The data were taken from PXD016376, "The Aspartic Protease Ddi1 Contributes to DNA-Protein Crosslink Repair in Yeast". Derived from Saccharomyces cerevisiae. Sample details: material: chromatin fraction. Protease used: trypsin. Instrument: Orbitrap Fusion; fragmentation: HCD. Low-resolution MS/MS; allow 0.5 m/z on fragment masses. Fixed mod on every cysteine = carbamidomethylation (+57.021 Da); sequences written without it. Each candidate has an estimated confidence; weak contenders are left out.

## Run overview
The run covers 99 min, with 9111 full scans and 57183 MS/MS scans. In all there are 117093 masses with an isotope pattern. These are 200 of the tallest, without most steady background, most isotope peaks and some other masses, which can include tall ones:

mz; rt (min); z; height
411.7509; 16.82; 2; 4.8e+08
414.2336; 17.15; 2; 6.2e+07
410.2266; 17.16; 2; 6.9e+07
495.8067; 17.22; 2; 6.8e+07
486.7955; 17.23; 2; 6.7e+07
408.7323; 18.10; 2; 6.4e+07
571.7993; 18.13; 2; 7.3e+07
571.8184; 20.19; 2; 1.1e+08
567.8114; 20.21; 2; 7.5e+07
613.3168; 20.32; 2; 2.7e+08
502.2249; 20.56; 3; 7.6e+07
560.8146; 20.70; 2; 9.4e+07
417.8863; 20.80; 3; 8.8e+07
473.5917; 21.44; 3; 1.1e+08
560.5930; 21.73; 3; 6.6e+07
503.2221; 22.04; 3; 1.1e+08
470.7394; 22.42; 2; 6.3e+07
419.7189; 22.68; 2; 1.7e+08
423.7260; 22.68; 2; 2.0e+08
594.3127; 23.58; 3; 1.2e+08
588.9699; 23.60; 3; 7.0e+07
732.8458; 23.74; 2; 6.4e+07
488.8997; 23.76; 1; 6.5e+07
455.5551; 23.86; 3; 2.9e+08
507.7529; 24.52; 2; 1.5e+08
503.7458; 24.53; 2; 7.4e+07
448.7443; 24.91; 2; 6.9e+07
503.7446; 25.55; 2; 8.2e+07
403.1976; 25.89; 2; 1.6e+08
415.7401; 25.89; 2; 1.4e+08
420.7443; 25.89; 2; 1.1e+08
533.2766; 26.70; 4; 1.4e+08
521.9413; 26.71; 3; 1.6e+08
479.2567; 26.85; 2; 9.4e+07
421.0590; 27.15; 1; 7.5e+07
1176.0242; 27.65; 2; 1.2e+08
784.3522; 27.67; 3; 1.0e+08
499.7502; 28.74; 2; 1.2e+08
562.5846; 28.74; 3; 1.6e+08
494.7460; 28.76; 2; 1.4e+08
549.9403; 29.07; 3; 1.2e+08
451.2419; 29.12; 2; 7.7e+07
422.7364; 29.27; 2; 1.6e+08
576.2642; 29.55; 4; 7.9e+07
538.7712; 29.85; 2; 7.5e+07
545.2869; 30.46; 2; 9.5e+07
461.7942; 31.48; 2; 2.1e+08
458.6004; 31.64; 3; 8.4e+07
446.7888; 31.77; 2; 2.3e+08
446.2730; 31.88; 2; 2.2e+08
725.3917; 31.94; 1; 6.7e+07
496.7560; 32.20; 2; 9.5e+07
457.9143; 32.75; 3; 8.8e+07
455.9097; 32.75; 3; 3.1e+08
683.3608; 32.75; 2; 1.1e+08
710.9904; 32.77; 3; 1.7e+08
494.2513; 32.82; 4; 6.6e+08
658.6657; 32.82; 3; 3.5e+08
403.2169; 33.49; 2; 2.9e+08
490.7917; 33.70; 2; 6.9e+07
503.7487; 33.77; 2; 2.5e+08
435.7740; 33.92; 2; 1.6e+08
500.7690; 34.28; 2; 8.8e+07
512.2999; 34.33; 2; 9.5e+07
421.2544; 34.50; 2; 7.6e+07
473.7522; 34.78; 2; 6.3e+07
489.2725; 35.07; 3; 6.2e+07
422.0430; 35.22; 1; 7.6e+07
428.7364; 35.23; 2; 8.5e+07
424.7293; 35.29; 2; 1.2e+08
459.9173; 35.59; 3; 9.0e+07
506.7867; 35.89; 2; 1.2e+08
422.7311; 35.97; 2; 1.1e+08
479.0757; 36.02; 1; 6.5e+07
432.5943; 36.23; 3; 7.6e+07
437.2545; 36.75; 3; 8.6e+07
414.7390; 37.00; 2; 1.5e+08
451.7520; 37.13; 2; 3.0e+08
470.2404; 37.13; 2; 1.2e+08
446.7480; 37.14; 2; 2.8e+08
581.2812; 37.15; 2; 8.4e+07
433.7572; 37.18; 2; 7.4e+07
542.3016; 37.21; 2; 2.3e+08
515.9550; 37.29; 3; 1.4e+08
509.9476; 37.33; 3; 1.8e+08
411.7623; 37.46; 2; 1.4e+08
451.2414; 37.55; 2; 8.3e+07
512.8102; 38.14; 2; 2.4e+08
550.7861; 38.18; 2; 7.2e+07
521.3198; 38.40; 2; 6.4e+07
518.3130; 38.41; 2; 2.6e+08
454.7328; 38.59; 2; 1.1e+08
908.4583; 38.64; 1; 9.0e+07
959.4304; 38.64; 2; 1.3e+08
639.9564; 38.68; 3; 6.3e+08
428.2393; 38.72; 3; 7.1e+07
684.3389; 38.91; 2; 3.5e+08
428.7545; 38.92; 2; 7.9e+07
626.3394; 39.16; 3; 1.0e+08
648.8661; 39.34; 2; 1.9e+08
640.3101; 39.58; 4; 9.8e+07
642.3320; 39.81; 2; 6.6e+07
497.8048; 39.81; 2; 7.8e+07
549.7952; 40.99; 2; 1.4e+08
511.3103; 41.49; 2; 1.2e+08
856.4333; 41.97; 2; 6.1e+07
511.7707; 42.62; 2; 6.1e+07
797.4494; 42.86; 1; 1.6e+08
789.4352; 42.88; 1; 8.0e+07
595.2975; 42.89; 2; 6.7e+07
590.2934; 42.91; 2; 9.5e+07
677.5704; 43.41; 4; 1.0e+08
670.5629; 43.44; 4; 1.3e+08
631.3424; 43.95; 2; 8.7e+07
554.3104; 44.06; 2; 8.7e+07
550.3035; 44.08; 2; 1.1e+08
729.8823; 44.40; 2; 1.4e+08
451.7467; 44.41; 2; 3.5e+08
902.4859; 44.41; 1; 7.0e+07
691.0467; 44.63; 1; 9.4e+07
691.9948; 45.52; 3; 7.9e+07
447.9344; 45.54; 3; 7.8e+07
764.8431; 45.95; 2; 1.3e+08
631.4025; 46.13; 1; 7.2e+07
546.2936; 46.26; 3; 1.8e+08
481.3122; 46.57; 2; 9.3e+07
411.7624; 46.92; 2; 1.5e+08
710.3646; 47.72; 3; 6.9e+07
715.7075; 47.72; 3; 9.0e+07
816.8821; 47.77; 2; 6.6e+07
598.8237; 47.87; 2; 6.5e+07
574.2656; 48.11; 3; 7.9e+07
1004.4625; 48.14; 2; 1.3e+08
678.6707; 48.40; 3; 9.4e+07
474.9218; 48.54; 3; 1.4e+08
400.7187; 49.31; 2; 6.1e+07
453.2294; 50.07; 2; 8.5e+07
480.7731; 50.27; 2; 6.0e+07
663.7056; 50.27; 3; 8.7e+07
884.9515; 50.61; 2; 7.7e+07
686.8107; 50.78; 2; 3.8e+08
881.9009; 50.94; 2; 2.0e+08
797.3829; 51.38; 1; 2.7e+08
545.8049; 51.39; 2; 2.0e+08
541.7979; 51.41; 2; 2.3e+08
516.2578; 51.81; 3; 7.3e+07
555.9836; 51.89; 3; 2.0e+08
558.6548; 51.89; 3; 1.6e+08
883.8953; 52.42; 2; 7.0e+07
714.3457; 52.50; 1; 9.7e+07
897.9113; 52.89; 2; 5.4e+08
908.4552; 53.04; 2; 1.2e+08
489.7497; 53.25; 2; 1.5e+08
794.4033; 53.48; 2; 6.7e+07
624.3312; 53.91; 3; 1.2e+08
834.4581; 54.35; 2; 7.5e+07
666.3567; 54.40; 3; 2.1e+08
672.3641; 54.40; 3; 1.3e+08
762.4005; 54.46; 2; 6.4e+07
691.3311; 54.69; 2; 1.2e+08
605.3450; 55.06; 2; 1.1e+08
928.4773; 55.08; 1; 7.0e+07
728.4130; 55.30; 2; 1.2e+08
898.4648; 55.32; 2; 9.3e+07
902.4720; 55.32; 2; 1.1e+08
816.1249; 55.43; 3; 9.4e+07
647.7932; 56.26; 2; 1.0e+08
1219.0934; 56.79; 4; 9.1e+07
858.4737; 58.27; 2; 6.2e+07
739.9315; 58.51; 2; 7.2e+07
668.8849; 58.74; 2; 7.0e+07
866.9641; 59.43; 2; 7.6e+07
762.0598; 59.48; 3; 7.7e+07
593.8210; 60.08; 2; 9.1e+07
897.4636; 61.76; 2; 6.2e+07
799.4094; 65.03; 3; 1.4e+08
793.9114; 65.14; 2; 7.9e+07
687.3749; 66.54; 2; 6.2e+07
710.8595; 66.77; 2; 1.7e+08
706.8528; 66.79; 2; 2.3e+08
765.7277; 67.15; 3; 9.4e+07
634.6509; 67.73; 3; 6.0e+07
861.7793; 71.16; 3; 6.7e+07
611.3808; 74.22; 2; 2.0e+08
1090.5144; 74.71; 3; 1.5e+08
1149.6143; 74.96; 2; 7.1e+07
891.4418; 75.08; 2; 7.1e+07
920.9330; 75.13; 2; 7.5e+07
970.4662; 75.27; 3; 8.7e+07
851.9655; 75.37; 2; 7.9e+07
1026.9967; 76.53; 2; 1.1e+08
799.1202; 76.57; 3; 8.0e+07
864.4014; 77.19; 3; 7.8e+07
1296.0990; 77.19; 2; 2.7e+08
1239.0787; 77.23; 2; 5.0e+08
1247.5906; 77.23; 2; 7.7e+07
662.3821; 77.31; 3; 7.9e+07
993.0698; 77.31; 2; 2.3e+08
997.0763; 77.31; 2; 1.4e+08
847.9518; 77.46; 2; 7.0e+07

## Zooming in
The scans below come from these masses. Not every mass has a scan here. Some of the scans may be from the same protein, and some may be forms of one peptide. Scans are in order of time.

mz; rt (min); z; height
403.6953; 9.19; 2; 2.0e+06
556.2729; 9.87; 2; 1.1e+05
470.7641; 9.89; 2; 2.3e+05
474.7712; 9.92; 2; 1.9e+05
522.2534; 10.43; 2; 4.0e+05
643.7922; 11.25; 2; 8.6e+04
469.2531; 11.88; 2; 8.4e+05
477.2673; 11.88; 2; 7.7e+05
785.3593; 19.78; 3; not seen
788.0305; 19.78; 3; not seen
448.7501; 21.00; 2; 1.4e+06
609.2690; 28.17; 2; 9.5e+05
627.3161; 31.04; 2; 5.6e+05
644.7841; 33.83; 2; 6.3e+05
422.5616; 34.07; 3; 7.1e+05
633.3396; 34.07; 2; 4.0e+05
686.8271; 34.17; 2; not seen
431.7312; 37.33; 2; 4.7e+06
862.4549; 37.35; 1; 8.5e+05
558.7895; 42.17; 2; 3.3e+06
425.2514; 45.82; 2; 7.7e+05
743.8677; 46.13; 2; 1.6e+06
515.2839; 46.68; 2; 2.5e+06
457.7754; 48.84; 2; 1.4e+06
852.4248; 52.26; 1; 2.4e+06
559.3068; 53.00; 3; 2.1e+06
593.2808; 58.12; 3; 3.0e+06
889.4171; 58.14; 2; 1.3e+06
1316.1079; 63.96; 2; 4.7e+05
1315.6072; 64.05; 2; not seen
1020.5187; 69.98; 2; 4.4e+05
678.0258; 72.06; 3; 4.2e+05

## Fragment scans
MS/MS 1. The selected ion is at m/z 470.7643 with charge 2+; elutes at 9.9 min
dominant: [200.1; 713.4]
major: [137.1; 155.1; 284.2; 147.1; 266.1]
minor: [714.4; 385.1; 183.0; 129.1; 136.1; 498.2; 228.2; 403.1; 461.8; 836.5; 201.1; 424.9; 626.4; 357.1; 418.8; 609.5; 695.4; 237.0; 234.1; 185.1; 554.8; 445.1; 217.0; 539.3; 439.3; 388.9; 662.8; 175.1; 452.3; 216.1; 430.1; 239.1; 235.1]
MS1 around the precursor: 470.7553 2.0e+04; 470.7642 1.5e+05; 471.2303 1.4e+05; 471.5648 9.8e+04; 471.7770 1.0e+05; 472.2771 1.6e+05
Fragment assignments: 147.1 y1+ +K, 284.2 y2+ +H, 385.1 y3+ +T, 498.2 y4+ +I, 626.4 y5+ +Q, 713.4 y6+ +S, 228.2 b2+ +NL, 129.1 y1-H2O+, 266.1 y2-H2O+, 695.4 y6-H2O+, 539.3 b5-NH3+, 200.1 a2+, 461.8 parent-H2O++, 714.4 y6+ iso1
Interpretation: NLSQITHK 99%

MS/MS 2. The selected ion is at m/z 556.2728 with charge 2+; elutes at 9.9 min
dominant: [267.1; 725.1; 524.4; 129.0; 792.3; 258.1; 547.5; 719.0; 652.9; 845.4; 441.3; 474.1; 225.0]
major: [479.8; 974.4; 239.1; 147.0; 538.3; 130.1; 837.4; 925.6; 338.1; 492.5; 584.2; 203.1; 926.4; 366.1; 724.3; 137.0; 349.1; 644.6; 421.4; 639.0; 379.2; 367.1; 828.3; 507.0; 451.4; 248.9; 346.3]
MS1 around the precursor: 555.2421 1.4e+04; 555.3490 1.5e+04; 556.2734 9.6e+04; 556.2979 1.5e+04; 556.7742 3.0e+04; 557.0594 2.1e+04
Fragment assignments: 147.0 y1+ +K, 845.4 y7+, 974.4 y8+ +E, 267.1 b2+ +HE, 366.1 b3+ +V, 724.3 b6+ +EDN, 837.4 b7+ +L, 129.0 y1-H2O+, 239.1 a2+, 338.1 a3+, 547.5 parent-H2O++
Interpretation: HEVEDNLQK 99%

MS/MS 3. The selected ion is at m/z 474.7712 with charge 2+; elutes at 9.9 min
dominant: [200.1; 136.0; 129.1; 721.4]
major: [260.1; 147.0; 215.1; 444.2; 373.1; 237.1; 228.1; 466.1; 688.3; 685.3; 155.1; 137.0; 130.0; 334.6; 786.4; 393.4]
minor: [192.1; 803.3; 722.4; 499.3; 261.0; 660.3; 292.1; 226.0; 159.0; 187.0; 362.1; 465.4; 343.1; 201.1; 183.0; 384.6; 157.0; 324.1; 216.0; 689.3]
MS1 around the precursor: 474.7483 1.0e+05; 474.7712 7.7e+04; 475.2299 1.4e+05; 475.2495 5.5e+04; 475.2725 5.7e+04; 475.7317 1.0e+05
Against scan 1, this peptide measures about 8.01 Da heavier. Shared peaks include that scan's b2+. Moved by the same mass: that scan's y1+ to 155.1, y2+ to 292.1, y3+ to 393.4, y6+ to 721.4.
Fragment assignments: 155.1 y1+ +K[Label:13C(6)15N(2)], 292.1 y2+ +H, 393.4 y3+ +T, 721.4 y6+ +SQI, 228.1 b2+ +NL, 200.1 a2+, 722.4 y6+ iso1
Interpretation: NLSQITHK[Label:13C(6)15N(2)] 95%

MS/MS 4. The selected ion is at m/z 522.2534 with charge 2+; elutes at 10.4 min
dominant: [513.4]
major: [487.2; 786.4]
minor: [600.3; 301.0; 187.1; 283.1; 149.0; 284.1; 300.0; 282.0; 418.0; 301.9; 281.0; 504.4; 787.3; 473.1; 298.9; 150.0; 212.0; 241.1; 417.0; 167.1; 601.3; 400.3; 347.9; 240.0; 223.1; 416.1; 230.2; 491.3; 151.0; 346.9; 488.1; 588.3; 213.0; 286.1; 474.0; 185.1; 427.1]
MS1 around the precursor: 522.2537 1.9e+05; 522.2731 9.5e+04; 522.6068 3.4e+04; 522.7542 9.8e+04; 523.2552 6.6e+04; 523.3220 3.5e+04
Fragment assignments: 185.1 y1+ +R[Label:13C(6)15N(4)], 286.1 y2+ +T, 400.3 y3+ +N, 487.2 y4+ +S, 600.3 y5+ +L, 301.0 y5++, 786.4 y7+ +GE, 167.1 y1-H2O+, 240.0 b2-H2O+, 241.1 b2-NH3+, 427.1 b4-NH3+, 230.2 a2+, 416.1 a4+, 513.4 parent-H2O++, 488.1 y4+ iso1, 601.3 y5+ iso1, 787.3 y7+ iso1
Interpretation: QEGELSNTR[Label:13C(6)15N(4)] 99%

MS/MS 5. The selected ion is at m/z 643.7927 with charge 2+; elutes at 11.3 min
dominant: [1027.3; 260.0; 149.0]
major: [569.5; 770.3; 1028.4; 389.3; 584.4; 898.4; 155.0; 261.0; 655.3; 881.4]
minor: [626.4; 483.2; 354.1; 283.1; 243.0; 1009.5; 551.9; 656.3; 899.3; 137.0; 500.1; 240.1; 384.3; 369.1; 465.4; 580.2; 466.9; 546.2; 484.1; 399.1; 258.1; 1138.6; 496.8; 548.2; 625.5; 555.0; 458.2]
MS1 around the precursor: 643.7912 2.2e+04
Fragment assignments: 155.0 y1+ +K[Label:13C(6)15N(2)], 283.1 y2+ +Q, 354.1 y3+ +A, 483.2 y4+ +E, 584.4 y5+ +T, 655.3 y6+ +A, 770.3 y7+ +D, 898.4 y8+ +Q, 1027.3 y9+ +E, 260.0 b2+ +MQ, 389.3 b3+ +E, 137.0 y1-H2O+, 881.4 y8-NH3+, 1009.5 y9-H2O+, 569.5 y10-H2O++, 243.0 b2-NH3+, 500.1 b4-NH3+, 899.3 y8+ iso1, 1028.4 y9+ iso1
Interpretation: MQEQDATEAQK[Label:13C(6)15N(2)] 99%

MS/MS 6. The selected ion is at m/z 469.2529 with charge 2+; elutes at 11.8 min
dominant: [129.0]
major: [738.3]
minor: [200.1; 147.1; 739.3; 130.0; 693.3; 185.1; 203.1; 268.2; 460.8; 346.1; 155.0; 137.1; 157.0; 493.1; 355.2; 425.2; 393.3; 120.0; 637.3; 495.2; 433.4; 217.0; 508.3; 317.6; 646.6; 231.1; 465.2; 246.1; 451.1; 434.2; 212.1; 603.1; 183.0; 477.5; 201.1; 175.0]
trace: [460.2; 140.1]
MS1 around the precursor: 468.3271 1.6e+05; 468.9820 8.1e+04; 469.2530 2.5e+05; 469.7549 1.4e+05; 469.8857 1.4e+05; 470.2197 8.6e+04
Fragment assignments: 147.1 y1+ +K, 246.1 y2+ +V, 393.3 y3+ +F, 508.3 y4+ +D, 637.3 y5+ +E, 738.3 y6+ +T, 200.1 b2+ +AK, 129.0 y1-H2O+, 183.0 b2-NH3+, 460.2 parent-H2O++, 120.0 imm(F), 739.3 y6+ iso1
Interpretation: AKTEDFVK 99%

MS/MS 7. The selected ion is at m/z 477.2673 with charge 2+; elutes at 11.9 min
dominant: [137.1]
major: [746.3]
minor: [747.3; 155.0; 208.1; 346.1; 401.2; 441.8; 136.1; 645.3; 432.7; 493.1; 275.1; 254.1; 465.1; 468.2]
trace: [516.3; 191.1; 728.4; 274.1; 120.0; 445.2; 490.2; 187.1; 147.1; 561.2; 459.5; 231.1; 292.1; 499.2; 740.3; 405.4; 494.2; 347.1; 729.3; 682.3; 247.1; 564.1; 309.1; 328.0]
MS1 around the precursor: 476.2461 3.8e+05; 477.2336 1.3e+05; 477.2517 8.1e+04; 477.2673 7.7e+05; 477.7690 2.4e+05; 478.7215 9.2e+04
Fragment assignments: 155.0 y1+ +K[Label:13C(6)15N(2)], 254.1 y2+ +V, 401.2 y3+ +F, 516.3 y4+ +D, 645.3 y5+ +E, 746.3 y6+ +T, 441.8 y7++ +K[Label:13C(6)15N(2)], 208.1 b2+ +AK[Label:13C(6)15N(2)], 309.1 b3+ +T, 137.1 y1-H2O+, 499.2 y4-NH3+, 728.4 y6-H2O+, 191.1 b2-NH3+, 292.1 b3-NH3+, 682.3 b6-H2O+, 468.2 parent-H2O++, 120.0 imm(F), 747.3 y6+ iso1
Interpretation: AK[Label:13C(6)15N(2)]TEDFVK[Label:13C(6)15N(2)] 99%

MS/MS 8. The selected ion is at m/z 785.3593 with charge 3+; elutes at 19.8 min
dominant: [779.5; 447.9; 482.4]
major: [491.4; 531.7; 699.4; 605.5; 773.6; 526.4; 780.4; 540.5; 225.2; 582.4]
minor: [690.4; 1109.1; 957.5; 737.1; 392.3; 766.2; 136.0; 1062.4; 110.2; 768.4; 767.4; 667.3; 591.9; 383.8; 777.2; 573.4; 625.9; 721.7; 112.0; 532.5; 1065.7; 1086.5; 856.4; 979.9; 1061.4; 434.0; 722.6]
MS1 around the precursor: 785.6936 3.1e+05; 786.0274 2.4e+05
Fragment assignments: 526.4 y4+, 856.4 y7+ +NTD, 957.5 y8+ +T, 1086.5 y9+ +E, 1065.7 y18++, 1109.1 y19++ +S, 225.2 b2+ +HS, 766.2 b6+, 383.8 b6++, 447.9 b7++ +Q, 491.4 b8++ +S, 699.4 b12++, 979.9 b17++, 1062.4 b9-H2O+, 582.4 b10-H2O++, 625.9 b11-H2O++, 690.4 b12-H2O++, 779.5 parent-H2O+++, 110.2 imm(H)
Interpretation: HSFQEHQSVTSETNTDEHIK 99%

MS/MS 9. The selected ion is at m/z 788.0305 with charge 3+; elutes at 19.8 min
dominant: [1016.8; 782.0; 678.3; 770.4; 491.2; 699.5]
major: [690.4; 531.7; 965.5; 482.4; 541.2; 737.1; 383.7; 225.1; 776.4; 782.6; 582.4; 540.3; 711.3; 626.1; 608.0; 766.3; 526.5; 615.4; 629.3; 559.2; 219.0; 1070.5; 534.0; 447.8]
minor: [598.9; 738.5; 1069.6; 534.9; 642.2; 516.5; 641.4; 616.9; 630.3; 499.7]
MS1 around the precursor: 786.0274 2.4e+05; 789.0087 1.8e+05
Relative to scan 8, the neutral mass is about 8.01 Da heavier. The peaks in common include scan 8's b2+, b6+, b6++, b7++, b8++ and b12++. Moved by the same mass, divided by the ion's charge: that scan's y8+ to 965.5, y18++ to 1069.6.
Fragment assignments: 965.5 y8+, 642.2 y11++ +TSE, 1069.6 y18++, 225.1 b2+ +HS, 629.3 b5+ +FQE, 766.3 b6+ +H, 383.7 b6++, 447.8 b7++ +Q, 491.2 b8++ +S, 541.2 b9++ +V, 699.5 b12++ +TSE, 516.5 y4-H2O+, 690.4 b12-H2O++, 582.4 b10-H2O++ or y10-H2O++, 626.1 b11-H2O++ or b11-NH3++, 782.0 parent-H2O+++
Interpretation: HSFQEHQSVTSETNTDEHIK[Label:13C(6)15N(2)] 85%

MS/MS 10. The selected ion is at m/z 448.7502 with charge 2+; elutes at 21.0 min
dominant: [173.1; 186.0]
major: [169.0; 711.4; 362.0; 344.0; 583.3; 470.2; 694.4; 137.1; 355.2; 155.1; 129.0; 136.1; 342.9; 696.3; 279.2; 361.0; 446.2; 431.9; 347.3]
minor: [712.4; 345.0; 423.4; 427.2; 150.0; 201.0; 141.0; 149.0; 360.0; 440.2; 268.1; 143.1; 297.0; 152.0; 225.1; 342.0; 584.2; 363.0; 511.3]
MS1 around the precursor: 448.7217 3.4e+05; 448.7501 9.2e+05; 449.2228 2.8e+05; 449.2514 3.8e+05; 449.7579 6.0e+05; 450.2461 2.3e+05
Fragment assignments: 155.1 y1+ +K[Label:13C(6)15N(2)], 268.1 y2+ +L, 355.2 y3+ +S, 470.2 y4+ +D, 583.3 y5+ +I, 711.4 y6+ +Q, 186.0 b2+ +GQ, 427.2 b4+ +QI, 137.1 y1-H2O+, 169.0 b2-NH3+, 297.0 b3-NH3+, 584.2 y5+ iso1, 712.4 y6+ iso1
Interpretation: GQQIDSLK[Label:13C(6)15N(2)] 99%

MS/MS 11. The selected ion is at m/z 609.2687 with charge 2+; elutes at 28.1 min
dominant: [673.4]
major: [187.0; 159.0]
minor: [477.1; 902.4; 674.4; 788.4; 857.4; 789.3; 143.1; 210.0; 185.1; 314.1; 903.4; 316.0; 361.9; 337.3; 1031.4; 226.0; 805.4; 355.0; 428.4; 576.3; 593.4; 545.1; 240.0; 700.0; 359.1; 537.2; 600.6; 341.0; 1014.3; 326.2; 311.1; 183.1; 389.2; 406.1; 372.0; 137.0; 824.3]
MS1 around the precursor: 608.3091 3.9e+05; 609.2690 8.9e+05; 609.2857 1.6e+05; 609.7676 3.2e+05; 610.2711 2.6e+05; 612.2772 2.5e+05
Fragment assignments: 185.1 y1+ +R[Label:13C(6)15N(4)], 314.1 y2+ +E, 477.1 y3+ +Y, 576.3 y4+ +V, 673.4 y5+ +P, 337.3 y5++, 788.4 y6+ +D, 902.4 y7+ +N, 1031.4 y8+ +E, 187.0 b2+ +DA, 316.0 b3+ +E, 545.1 b5+ +ND, 1014.3 y8-NH3+, 159.0 a2+, 674.4 y5+ iso1, 903.4 y7+ iso1
Interpretation: DAENDPVYER[Label:13C(6)15N(4)] 99%

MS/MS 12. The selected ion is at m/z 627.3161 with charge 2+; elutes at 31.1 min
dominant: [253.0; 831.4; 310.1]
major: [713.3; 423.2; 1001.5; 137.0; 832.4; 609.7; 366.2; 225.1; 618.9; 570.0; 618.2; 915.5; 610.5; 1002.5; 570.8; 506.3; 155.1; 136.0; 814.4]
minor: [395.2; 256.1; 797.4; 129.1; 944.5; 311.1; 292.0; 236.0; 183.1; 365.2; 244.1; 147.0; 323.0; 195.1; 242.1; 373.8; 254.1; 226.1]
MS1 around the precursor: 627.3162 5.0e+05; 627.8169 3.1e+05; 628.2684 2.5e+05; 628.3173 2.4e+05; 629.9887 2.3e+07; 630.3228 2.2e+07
Fragment assignments: 155.1 y1+ +K[Label:13C(6)15N(2)], 256.1 y2+ +T, 506.3 y4+ +YS, 831.4 y7+ +PVE, 944.5 y8+ +L, 1001.5 y9+ +G, 570.0 y10++ +H, 253.0 b2+ +DH, 310.1 b3+ +G, 423.2 b4+ +L, 137.0 y1-H2O+, 814.4 y7-NH3+, 236.0 b2-NH3+, 292.0 b3-H2O+, 225.1 a2+, 395.2 a4+, 618.2 parent-H2O++, 136.0 imm(Y), 832.4 y7+ iso1, 1002.5 y9+ iso1
Interpretation: DHGLPVEYSTK[Label:13C(6)15N(2)] 99%

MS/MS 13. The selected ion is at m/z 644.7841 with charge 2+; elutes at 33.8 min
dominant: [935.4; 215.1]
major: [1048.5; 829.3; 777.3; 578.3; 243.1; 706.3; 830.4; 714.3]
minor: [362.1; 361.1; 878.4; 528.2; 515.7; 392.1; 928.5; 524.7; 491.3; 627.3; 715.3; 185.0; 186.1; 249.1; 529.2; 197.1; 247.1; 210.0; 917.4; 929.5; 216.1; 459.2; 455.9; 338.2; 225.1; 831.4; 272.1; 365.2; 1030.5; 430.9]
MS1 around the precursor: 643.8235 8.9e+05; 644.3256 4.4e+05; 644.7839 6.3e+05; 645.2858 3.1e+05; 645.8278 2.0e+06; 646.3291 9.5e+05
Fragment assignments: 185.0 y1+ +R[Label:13C(6)15N(4)], 528.2 y4+ +SQQ, 714.3 y5+ +W, 829.3 y6+ +D, 928.5 y7+ +V, 247.1 b2+ +MD, 361.1 b3+ +N, 455.9 y7-H2O++, 715.3 y5+ iso1, 929.5 y7+ iso1
Interpretation: MDNVDWSQQR[Label:13C(6)15N(4)] 99%

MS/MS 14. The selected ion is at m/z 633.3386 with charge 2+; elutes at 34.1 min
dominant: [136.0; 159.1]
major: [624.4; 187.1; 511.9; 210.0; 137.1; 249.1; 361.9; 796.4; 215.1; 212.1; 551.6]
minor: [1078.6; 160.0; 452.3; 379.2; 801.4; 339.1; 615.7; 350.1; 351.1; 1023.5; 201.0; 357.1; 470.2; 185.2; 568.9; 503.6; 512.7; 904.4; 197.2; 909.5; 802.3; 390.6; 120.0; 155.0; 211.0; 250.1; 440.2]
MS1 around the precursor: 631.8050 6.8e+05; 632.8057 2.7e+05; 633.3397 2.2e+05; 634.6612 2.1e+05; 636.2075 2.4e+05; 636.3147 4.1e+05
Fragment assignments: 155.0 y1+ +K[Label:13C(6)15N(2)], 212.1 y2+ +G, 796.4 y7+, 909.5 y8+ +L, 1023.5 y9+ +N, 568.9 y10++ +L, 357.1 b3+ +ELN, 470.2 b4+ +L, 339.1 b3-H2O+, 452.3 b4-H2O+, 215.1 a2+, 624.4 parent-H2O++, 120.0 imm(F)
Interpretation: ELNLGK[Label:13C(6)15N(2)]DEFGK[Label:13C(6)15N(2)] 99%

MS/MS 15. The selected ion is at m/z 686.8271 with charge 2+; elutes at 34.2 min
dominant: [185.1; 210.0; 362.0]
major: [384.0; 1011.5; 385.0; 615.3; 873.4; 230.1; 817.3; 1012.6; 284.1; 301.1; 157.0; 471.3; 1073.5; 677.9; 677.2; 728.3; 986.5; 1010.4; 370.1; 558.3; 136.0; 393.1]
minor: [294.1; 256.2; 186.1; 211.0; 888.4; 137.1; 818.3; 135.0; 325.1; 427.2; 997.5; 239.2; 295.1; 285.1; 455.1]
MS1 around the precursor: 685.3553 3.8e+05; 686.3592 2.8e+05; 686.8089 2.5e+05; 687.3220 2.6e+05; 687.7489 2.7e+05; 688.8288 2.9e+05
Fragment assignments: 817.3 y7+, 888.4 y8+ +A, 185.1 b2+ +IA, 370.1 b4+ +AN, 325.1 y3-H2O+, 157.0 a2+, 239.2 y2-NH3+ or b3-NH3+, 256.2 y2+ or b3+, 677.9 parent-H2O++, 818.3 y7+ iso1
Interpretation: IAANDAPDFDSTK[Label:13C(6)15N(2)] 90%

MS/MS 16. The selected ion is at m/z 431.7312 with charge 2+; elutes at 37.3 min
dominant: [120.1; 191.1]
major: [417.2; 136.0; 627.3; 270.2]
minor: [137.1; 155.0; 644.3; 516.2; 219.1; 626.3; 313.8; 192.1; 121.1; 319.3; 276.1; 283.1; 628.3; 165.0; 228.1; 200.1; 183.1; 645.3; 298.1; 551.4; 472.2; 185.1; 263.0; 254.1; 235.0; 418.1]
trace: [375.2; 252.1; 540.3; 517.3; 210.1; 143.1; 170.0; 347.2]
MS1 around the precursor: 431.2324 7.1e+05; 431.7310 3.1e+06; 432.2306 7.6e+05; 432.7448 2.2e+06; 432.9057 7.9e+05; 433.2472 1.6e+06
Fragment assignments: 155.0 y1+ +K[Label:13C(6)15N(2)], 270.2 y2+ +D, 417.2 y3+ +F, 516.2 y4+ +V, 644.3 y5+ +Q, 219.1 b2+ +AF, 347.2 b3+ +Q, 252.1 y2-H2O+, 626.3 y5-H2O+, 627.3 y5-NH3+, 313.8 y5-H2O++, 191.1 a2+, 120.1 imm(F), 418.1 y3+ iso1, 517.3 y4+ iso1, 628.3 y5-NH3+ iso1, 645.3 y5+ iso1
Interpretation: AFQVFDK[Label:13C(6)15N(2)] 99%

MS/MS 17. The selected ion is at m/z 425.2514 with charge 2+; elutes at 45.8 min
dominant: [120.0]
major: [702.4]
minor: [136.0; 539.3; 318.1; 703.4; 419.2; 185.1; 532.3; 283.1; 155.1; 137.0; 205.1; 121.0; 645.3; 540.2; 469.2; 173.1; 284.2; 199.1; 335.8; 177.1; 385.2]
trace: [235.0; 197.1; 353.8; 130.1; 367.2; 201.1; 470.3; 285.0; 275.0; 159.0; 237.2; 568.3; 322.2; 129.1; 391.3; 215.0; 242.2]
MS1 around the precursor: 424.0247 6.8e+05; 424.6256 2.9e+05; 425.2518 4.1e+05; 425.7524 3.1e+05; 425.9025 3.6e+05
Fragment assignments: 155.1 y1+ +K[Label:13C(6)15N(2)], 419.2 y3+ +TY, 645.3 y5+ +LL, 702.4 y6+ +G, 205.1 b2+ +FG, 177.1 a2+, 318.1 y2+ or b3+, 532.3 y4+ or b5+, 136.0 imm(Y), 703.4 y6+ iso1
Interpretation: FGLLTYK[Label:13C(6)15N(2)] 99%

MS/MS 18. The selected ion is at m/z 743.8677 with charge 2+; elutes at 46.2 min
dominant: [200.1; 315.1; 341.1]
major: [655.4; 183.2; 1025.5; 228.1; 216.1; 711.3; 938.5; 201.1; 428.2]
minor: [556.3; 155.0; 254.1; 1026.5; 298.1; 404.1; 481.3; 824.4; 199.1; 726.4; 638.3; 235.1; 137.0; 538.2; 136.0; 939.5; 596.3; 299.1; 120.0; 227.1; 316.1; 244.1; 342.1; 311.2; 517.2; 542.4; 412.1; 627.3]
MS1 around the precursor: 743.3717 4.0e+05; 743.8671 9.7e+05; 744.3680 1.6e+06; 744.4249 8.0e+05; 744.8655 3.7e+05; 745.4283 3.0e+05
Fragment assignments: 155.0 y1+ +K[Label:13C(6)15N(2)], 254.1 y2+ +V, 481.3 y4+ +NI, 596.3 y5+ +D, 711.3 y6+ +D, 824.4 y7+ +L, 938.5 y8+ +N, 1025.5 y9+ +S, 200.1 b2+ +AQ, 315.1 b3+ +D, 137.0 y1-H2O+, 298.1 b3-NH3+, 120.0 imm(F), 939.5 y8+ iso1, 1026.5 y9+ iso1
Interpretation: AQDFSNLDDNIVK[Label:13C(6)15N(2)] 99%

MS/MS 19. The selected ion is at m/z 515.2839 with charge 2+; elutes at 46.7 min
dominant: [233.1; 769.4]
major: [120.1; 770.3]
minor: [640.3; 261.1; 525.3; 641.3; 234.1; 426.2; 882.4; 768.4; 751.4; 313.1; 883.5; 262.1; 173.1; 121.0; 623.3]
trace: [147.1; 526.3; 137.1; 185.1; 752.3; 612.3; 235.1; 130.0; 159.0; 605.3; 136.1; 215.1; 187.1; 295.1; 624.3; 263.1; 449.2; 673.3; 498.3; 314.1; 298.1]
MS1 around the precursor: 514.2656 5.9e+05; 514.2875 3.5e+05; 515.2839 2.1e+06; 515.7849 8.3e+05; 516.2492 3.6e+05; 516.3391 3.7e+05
Fragment assignments: 147.1 y1+ +Q, 313.1 y2+ +R[Label:13C(6)15N(4)], 426.2 y3+ +L, 525.3 y4+ +V, 640.3 y5+ +D, 769.4 y6+ +E, 882.4 y7+ +I, 261.1 b2+ +FI, 883.5 b7+, 130.0 y1-NH3+, 295.1 y2-H2O+, 623.3 y5-NH3+, 751.4 y6-H2O+, 233.1 a2+, 526.3 y4+ iso1, 624.3 y5-NH3+ iso1, 770.3 y6+ iso1
Interpretation: FIEDVLR[Label:13C(6)15N(4)]Q 99%

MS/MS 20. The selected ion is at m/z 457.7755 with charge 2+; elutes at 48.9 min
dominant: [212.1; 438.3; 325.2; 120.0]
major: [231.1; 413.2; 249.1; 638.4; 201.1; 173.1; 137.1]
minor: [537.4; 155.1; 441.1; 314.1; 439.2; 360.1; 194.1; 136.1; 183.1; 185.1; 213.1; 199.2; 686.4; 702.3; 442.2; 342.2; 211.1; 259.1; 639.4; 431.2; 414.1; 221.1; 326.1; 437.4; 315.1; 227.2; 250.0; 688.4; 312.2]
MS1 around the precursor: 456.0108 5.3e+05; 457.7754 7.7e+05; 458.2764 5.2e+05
Fragment assignments: 155.1 y1+ +K[Label:13C(6)15N(2)], 212.1 y2+ +G, 325.2 y3+ +L, 438.3 y4+ +L, 537.4 y5+ +V, 638.4 y6+ +T, 137.1 y1-H2O+, 194.1 y2-H2O+, 259.1 b2-H2O+, 360.1 b3-H2O+, 249.1 a2+, 120.0 imm(F), 439.2 y4+ iso1, 639.4 y6+ iso1
Interpretation: EFTVLLGK[Label:13C(6)15N(2)] 99%

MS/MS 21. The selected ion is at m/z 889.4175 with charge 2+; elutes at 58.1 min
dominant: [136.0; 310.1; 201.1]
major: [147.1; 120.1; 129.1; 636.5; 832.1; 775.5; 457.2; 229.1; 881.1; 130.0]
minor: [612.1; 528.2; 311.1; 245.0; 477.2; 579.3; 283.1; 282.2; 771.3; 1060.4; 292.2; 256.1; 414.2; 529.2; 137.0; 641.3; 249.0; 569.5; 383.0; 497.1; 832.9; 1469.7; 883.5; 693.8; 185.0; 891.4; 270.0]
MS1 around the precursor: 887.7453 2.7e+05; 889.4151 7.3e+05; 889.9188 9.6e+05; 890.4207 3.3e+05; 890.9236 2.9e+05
Fragment assignments: 147.1 y1+ +K, 310.1 y2+ +Y, 457.2 y3+ +F, 528.2 y4+ +A, 641.3 y5+ +L, 579.3 y9++, 636.5 y10++ +D, 693.8 y11++ +D, 775.5 y12++ +Y, 832.1 y13++ +I, 229.1 b2+ +DI, 129.1 y1-H2O+, 292.2 y2-H2O+, 201.1 a2+, 120.1 imm(F), 136.0 imm(Y)
Interpretation: DIYDDTERELAFYK 99%

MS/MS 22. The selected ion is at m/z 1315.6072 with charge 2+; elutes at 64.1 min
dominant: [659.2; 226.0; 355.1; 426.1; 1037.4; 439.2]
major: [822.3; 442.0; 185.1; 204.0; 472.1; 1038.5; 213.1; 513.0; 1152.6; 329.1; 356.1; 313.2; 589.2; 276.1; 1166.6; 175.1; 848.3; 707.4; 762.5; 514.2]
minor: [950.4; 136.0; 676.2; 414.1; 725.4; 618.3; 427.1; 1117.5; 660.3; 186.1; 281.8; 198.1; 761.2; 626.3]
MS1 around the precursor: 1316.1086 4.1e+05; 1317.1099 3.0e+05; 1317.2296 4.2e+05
Fragment assignments: 175.1 y1+ +R, 276.1 y2+ +T, 439.2 y3+ +Y, 659.2 y5+ +GY, 822.3 y6+ +Y, 950.4 y7+ +Q, 1037.4 y8+ +S, 1152.6 y9+ +D, 1117.5 y19++, 213.1 b2+ +IV, 725.4 b7+, 707.4 b7-H2O+, 185.1 a2+, 626.3 a6+, 136.0 imm(Y), 660.3 y5+ iso1, 1038.5 y8+ iso1
Interpretation: IVSPQEAYGDFTGLDSQYGYYTR 99%

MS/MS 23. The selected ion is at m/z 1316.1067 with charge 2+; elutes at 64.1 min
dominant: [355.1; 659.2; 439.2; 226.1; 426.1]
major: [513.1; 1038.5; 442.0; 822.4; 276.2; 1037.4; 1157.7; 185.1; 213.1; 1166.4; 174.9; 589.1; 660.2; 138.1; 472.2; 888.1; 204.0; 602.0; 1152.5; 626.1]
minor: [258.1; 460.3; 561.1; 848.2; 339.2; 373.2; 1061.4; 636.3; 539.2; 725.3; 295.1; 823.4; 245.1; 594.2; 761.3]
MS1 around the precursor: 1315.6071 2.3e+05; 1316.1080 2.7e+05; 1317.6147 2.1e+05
Fragment assignments: 174.9 y1+ +R, 276.2 y2+ +T, 439.2 y3+ +Y, 602.0 y4+ +Y, 659.2 y5+ +G, 822.4 y6+ +Y, 1037.4 y8+ +SQ, 1152.5 y9+ +D, 1166.4 y20++, 213.1 b2+ +IV, 725.3 b7+, 258.1 y2-H2O+, 636.3 b6-H2O+, 185.1 a2+, 626.1 a6+, 660.2 y5+ iso1, 823.4 y6+ iso1
Interpretation: IVSPQEAYGDFTGLDSQYGYYTR via the M+1 peak 99%

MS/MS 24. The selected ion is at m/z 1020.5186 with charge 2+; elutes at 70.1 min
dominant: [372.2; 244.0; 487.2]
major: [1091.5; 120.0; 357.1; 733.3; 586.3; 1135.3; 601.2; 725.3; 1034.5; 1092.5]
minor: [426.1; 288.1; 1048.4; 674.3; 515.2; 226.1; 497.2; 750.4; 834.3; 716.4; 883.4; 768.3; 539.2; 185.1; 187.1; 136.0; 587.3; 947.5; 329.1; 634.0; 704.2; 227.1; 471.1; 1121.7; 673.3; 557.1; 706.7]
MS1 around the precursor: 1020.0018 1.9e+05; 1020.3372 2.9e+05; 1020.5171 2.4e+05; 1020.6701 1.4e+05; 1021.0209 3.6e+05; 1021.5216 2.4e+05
Fragment assignments: 372.2 y3+ +PQK, 487.2 y4+ +D, 586.3 y5+ +V, 733.3 y6+ +F, 834.3 y7+ +T, 947.5 y8+ +L, 1034.5 y9+ +S, 1091.5 y10+ +G, 244.0 b2+ +DQ, 357.1 b3+ +I, 515.2 b5+ +SA, 673.3 b7+ +AS, 226.1 b2-H2O+, 426.1 b4-H2O+, 497.2 b5-H2O+, 768.3 b8-H2O+, 329.1 a3+, 120.0 imm(F), 136.0 imm(Y), 1092.5 y10+ iso1
Interpretation: DQISAASLYGSLTFVDPQK 99%

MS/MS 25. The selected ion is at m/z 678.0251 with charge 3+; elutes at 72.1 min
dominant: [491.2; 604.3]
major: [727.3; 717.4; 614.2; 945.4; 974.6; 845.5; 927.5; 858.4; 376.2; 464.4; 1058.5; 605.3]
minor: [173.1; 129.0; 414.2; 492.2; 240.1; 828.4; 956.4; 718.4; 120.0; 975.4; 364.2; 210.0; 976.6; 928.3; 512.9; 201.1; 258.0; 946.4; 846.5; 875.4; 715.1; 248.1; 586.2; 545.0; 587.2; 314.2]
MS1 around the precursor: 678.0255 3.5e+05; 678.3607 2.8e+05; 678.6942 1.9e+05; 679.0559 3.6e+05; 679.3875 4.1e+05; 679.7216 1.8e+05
Fragment assignments: 248.1 y2+ +TK, 376.2 y4+ +GA, 491.2 y5+ +N[Deamidated], 604.3 y6+ +L, 717.4 y7+ +L, 845.5 y8+ +Q, 974.6 y9+ +E, 258.0 b2+ +KE, 614.2 b5+ +ENI, 727.3 b6+ +L, 364.2 b6++, 858.4 b7+ +M, 945.4 b8+ +S, 1058.5 b9+ +I, 715.1 b12++ +EQL, 129.0 y1-H2O+, 828.4 y8-NH3+, 240.1 b2-H2O+, 927.5 b8-H2O+, 492.2 y5+ iso1, 605.3 y6+ iso1, 718.4 y7+ iso1, 846.5 y8+ iso1, 928.3 b8-H2O+ iso1, 946.4 b8+ iso1, 975.4 y9+ iso1
Interpretation: KEENILMSIEQLLN[Deamidated]GATK 99%

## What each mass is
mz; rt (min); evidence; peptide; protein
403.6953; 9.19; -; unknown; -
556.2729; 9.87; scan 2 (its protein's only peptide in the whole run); HEVEDNLQK; FDO1 (rests on one peptide)
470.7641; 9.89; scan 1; NLSQITHK; YMR310C
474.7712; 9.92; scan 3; NLSQITHK[Label:13C(6)15N(2)]; YMR310C
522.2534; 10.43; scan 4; QEGELSNTR[Label:13C(6)15N(4)]; NPL3
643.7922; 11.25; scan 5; MQEQDATEAQK[Label:13C(6)15N(2)]; EBP2
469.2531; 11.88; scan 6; AKTEDFVK; MLC1
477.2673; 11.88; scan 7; AK[Label:13C(6)15N(2)]TEDFVK[Label:13C(6)15N(2)]; MLC1
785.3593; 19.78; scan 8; HSFQEHQSVTSETNTDEHIK; EBP2
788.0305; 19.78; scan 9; HSFQEHQSVTSETNTDEHIK[Label:13C(6)15N(2)]; EBP2
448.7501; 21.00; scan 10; GQQIDSLK[Label:13C(6)15N(2)]; NIC96
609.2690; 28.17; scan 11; DAENDPVYER[Label:13C(6)15N(4)]; NIC96
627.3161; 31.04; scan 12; DHGLPVEYSTK[Label:13C(6)15N(2)]; NIC96
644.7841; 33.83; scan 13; MDNVDWSQQR[Label:13C(6)15N(4)]; HBS1
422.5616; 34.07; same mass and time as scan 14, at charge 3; ELNLGK[Label:13C(6)15N(2)]DEFGK[Label:13C(6)15N(2)]; DAP2
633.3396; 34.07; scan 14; ELNLGK[Label:13C(6)15N(2)]DEFGK[Label:13C(6)15N(2)]; DAP2
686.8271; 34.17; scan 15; IAANDAPDFDSTK[Label:13C(6)15N(2)]; DUR1,2
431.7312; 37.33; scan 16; AFQVFDK[Label:13C(6)15N(2)]; MLC1
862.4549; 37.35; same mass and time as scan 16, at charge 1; AFQVFDK[Label:13C(6)15N(2)]; MLC1
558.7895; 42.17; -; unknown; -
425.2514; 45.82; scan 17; FGLLTYK[Label:13C(6)15N(2)]; DAP2
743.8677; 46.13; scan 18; AQDFSNLDDNIVK[Label:13C(6)15N(2)]; NIC96
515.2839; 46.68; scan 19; FIEDVLR[Label:13C(6)15N(4)]Q; MLC1
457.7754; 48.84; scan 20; EFTVLLGK[Label:13C(6)15N(2)]; NIC96
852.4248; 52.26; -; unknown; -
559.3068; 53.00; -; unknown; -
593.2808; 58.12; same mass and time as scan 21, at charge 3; DIYDDTERELAFYK; EBP2
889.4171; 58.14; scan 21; DIYDDTERELAFYK; EBP2
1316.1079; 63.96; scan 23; IVSPQEAYGDFTGLDSQYGYYTR via the M+1 peak; YMR310C
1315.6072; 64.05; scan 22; IVSPQEAYGDFTGLDSQYGYYTR; YMR310C
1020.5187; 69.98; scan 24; DQISAASLYGSLTFVDPQK; DAP2
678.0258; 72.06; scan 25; KEENILMSIEQLLN[Deamidated]GATK; NIC96

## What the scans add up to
- Scans 1, 3, 22 and 23: 2 peptides of Putative methyltransferase YMR310C (YMR310C, Q04867). These scans cover residues 34-41 and 188-210 of its 317 residues.
- Scans 5, 8, 9 and 21: 3 peptides of rRNA-processing protein EBP2 (EBP2, P36049). These scans cover residues 91-101 and 215-248 of its 427 residues.
- Scans 6, 7, 16 and 19: 3 peptides of Myosin light chain 1 (MLC1, P53141). These scans cover residues 81-95 and 142-149 of its 149 residues.
- Scans 10, 11, 12, 18, 20 and 25: 6 peptides of Nucleoporin NIC96 (NIC96, P34077). These scans cover residues 117-134, 379-389, 447-456, 585-592, 757-769 and 800-807 of its 839 residues.
- Scans 14, 17 and 24: 3 peptides of Dipeptidyl aminopeptidase B (DAP2, P18962). These scans cover residues 496-502, 557-567 and 654-672 of its 818 residues.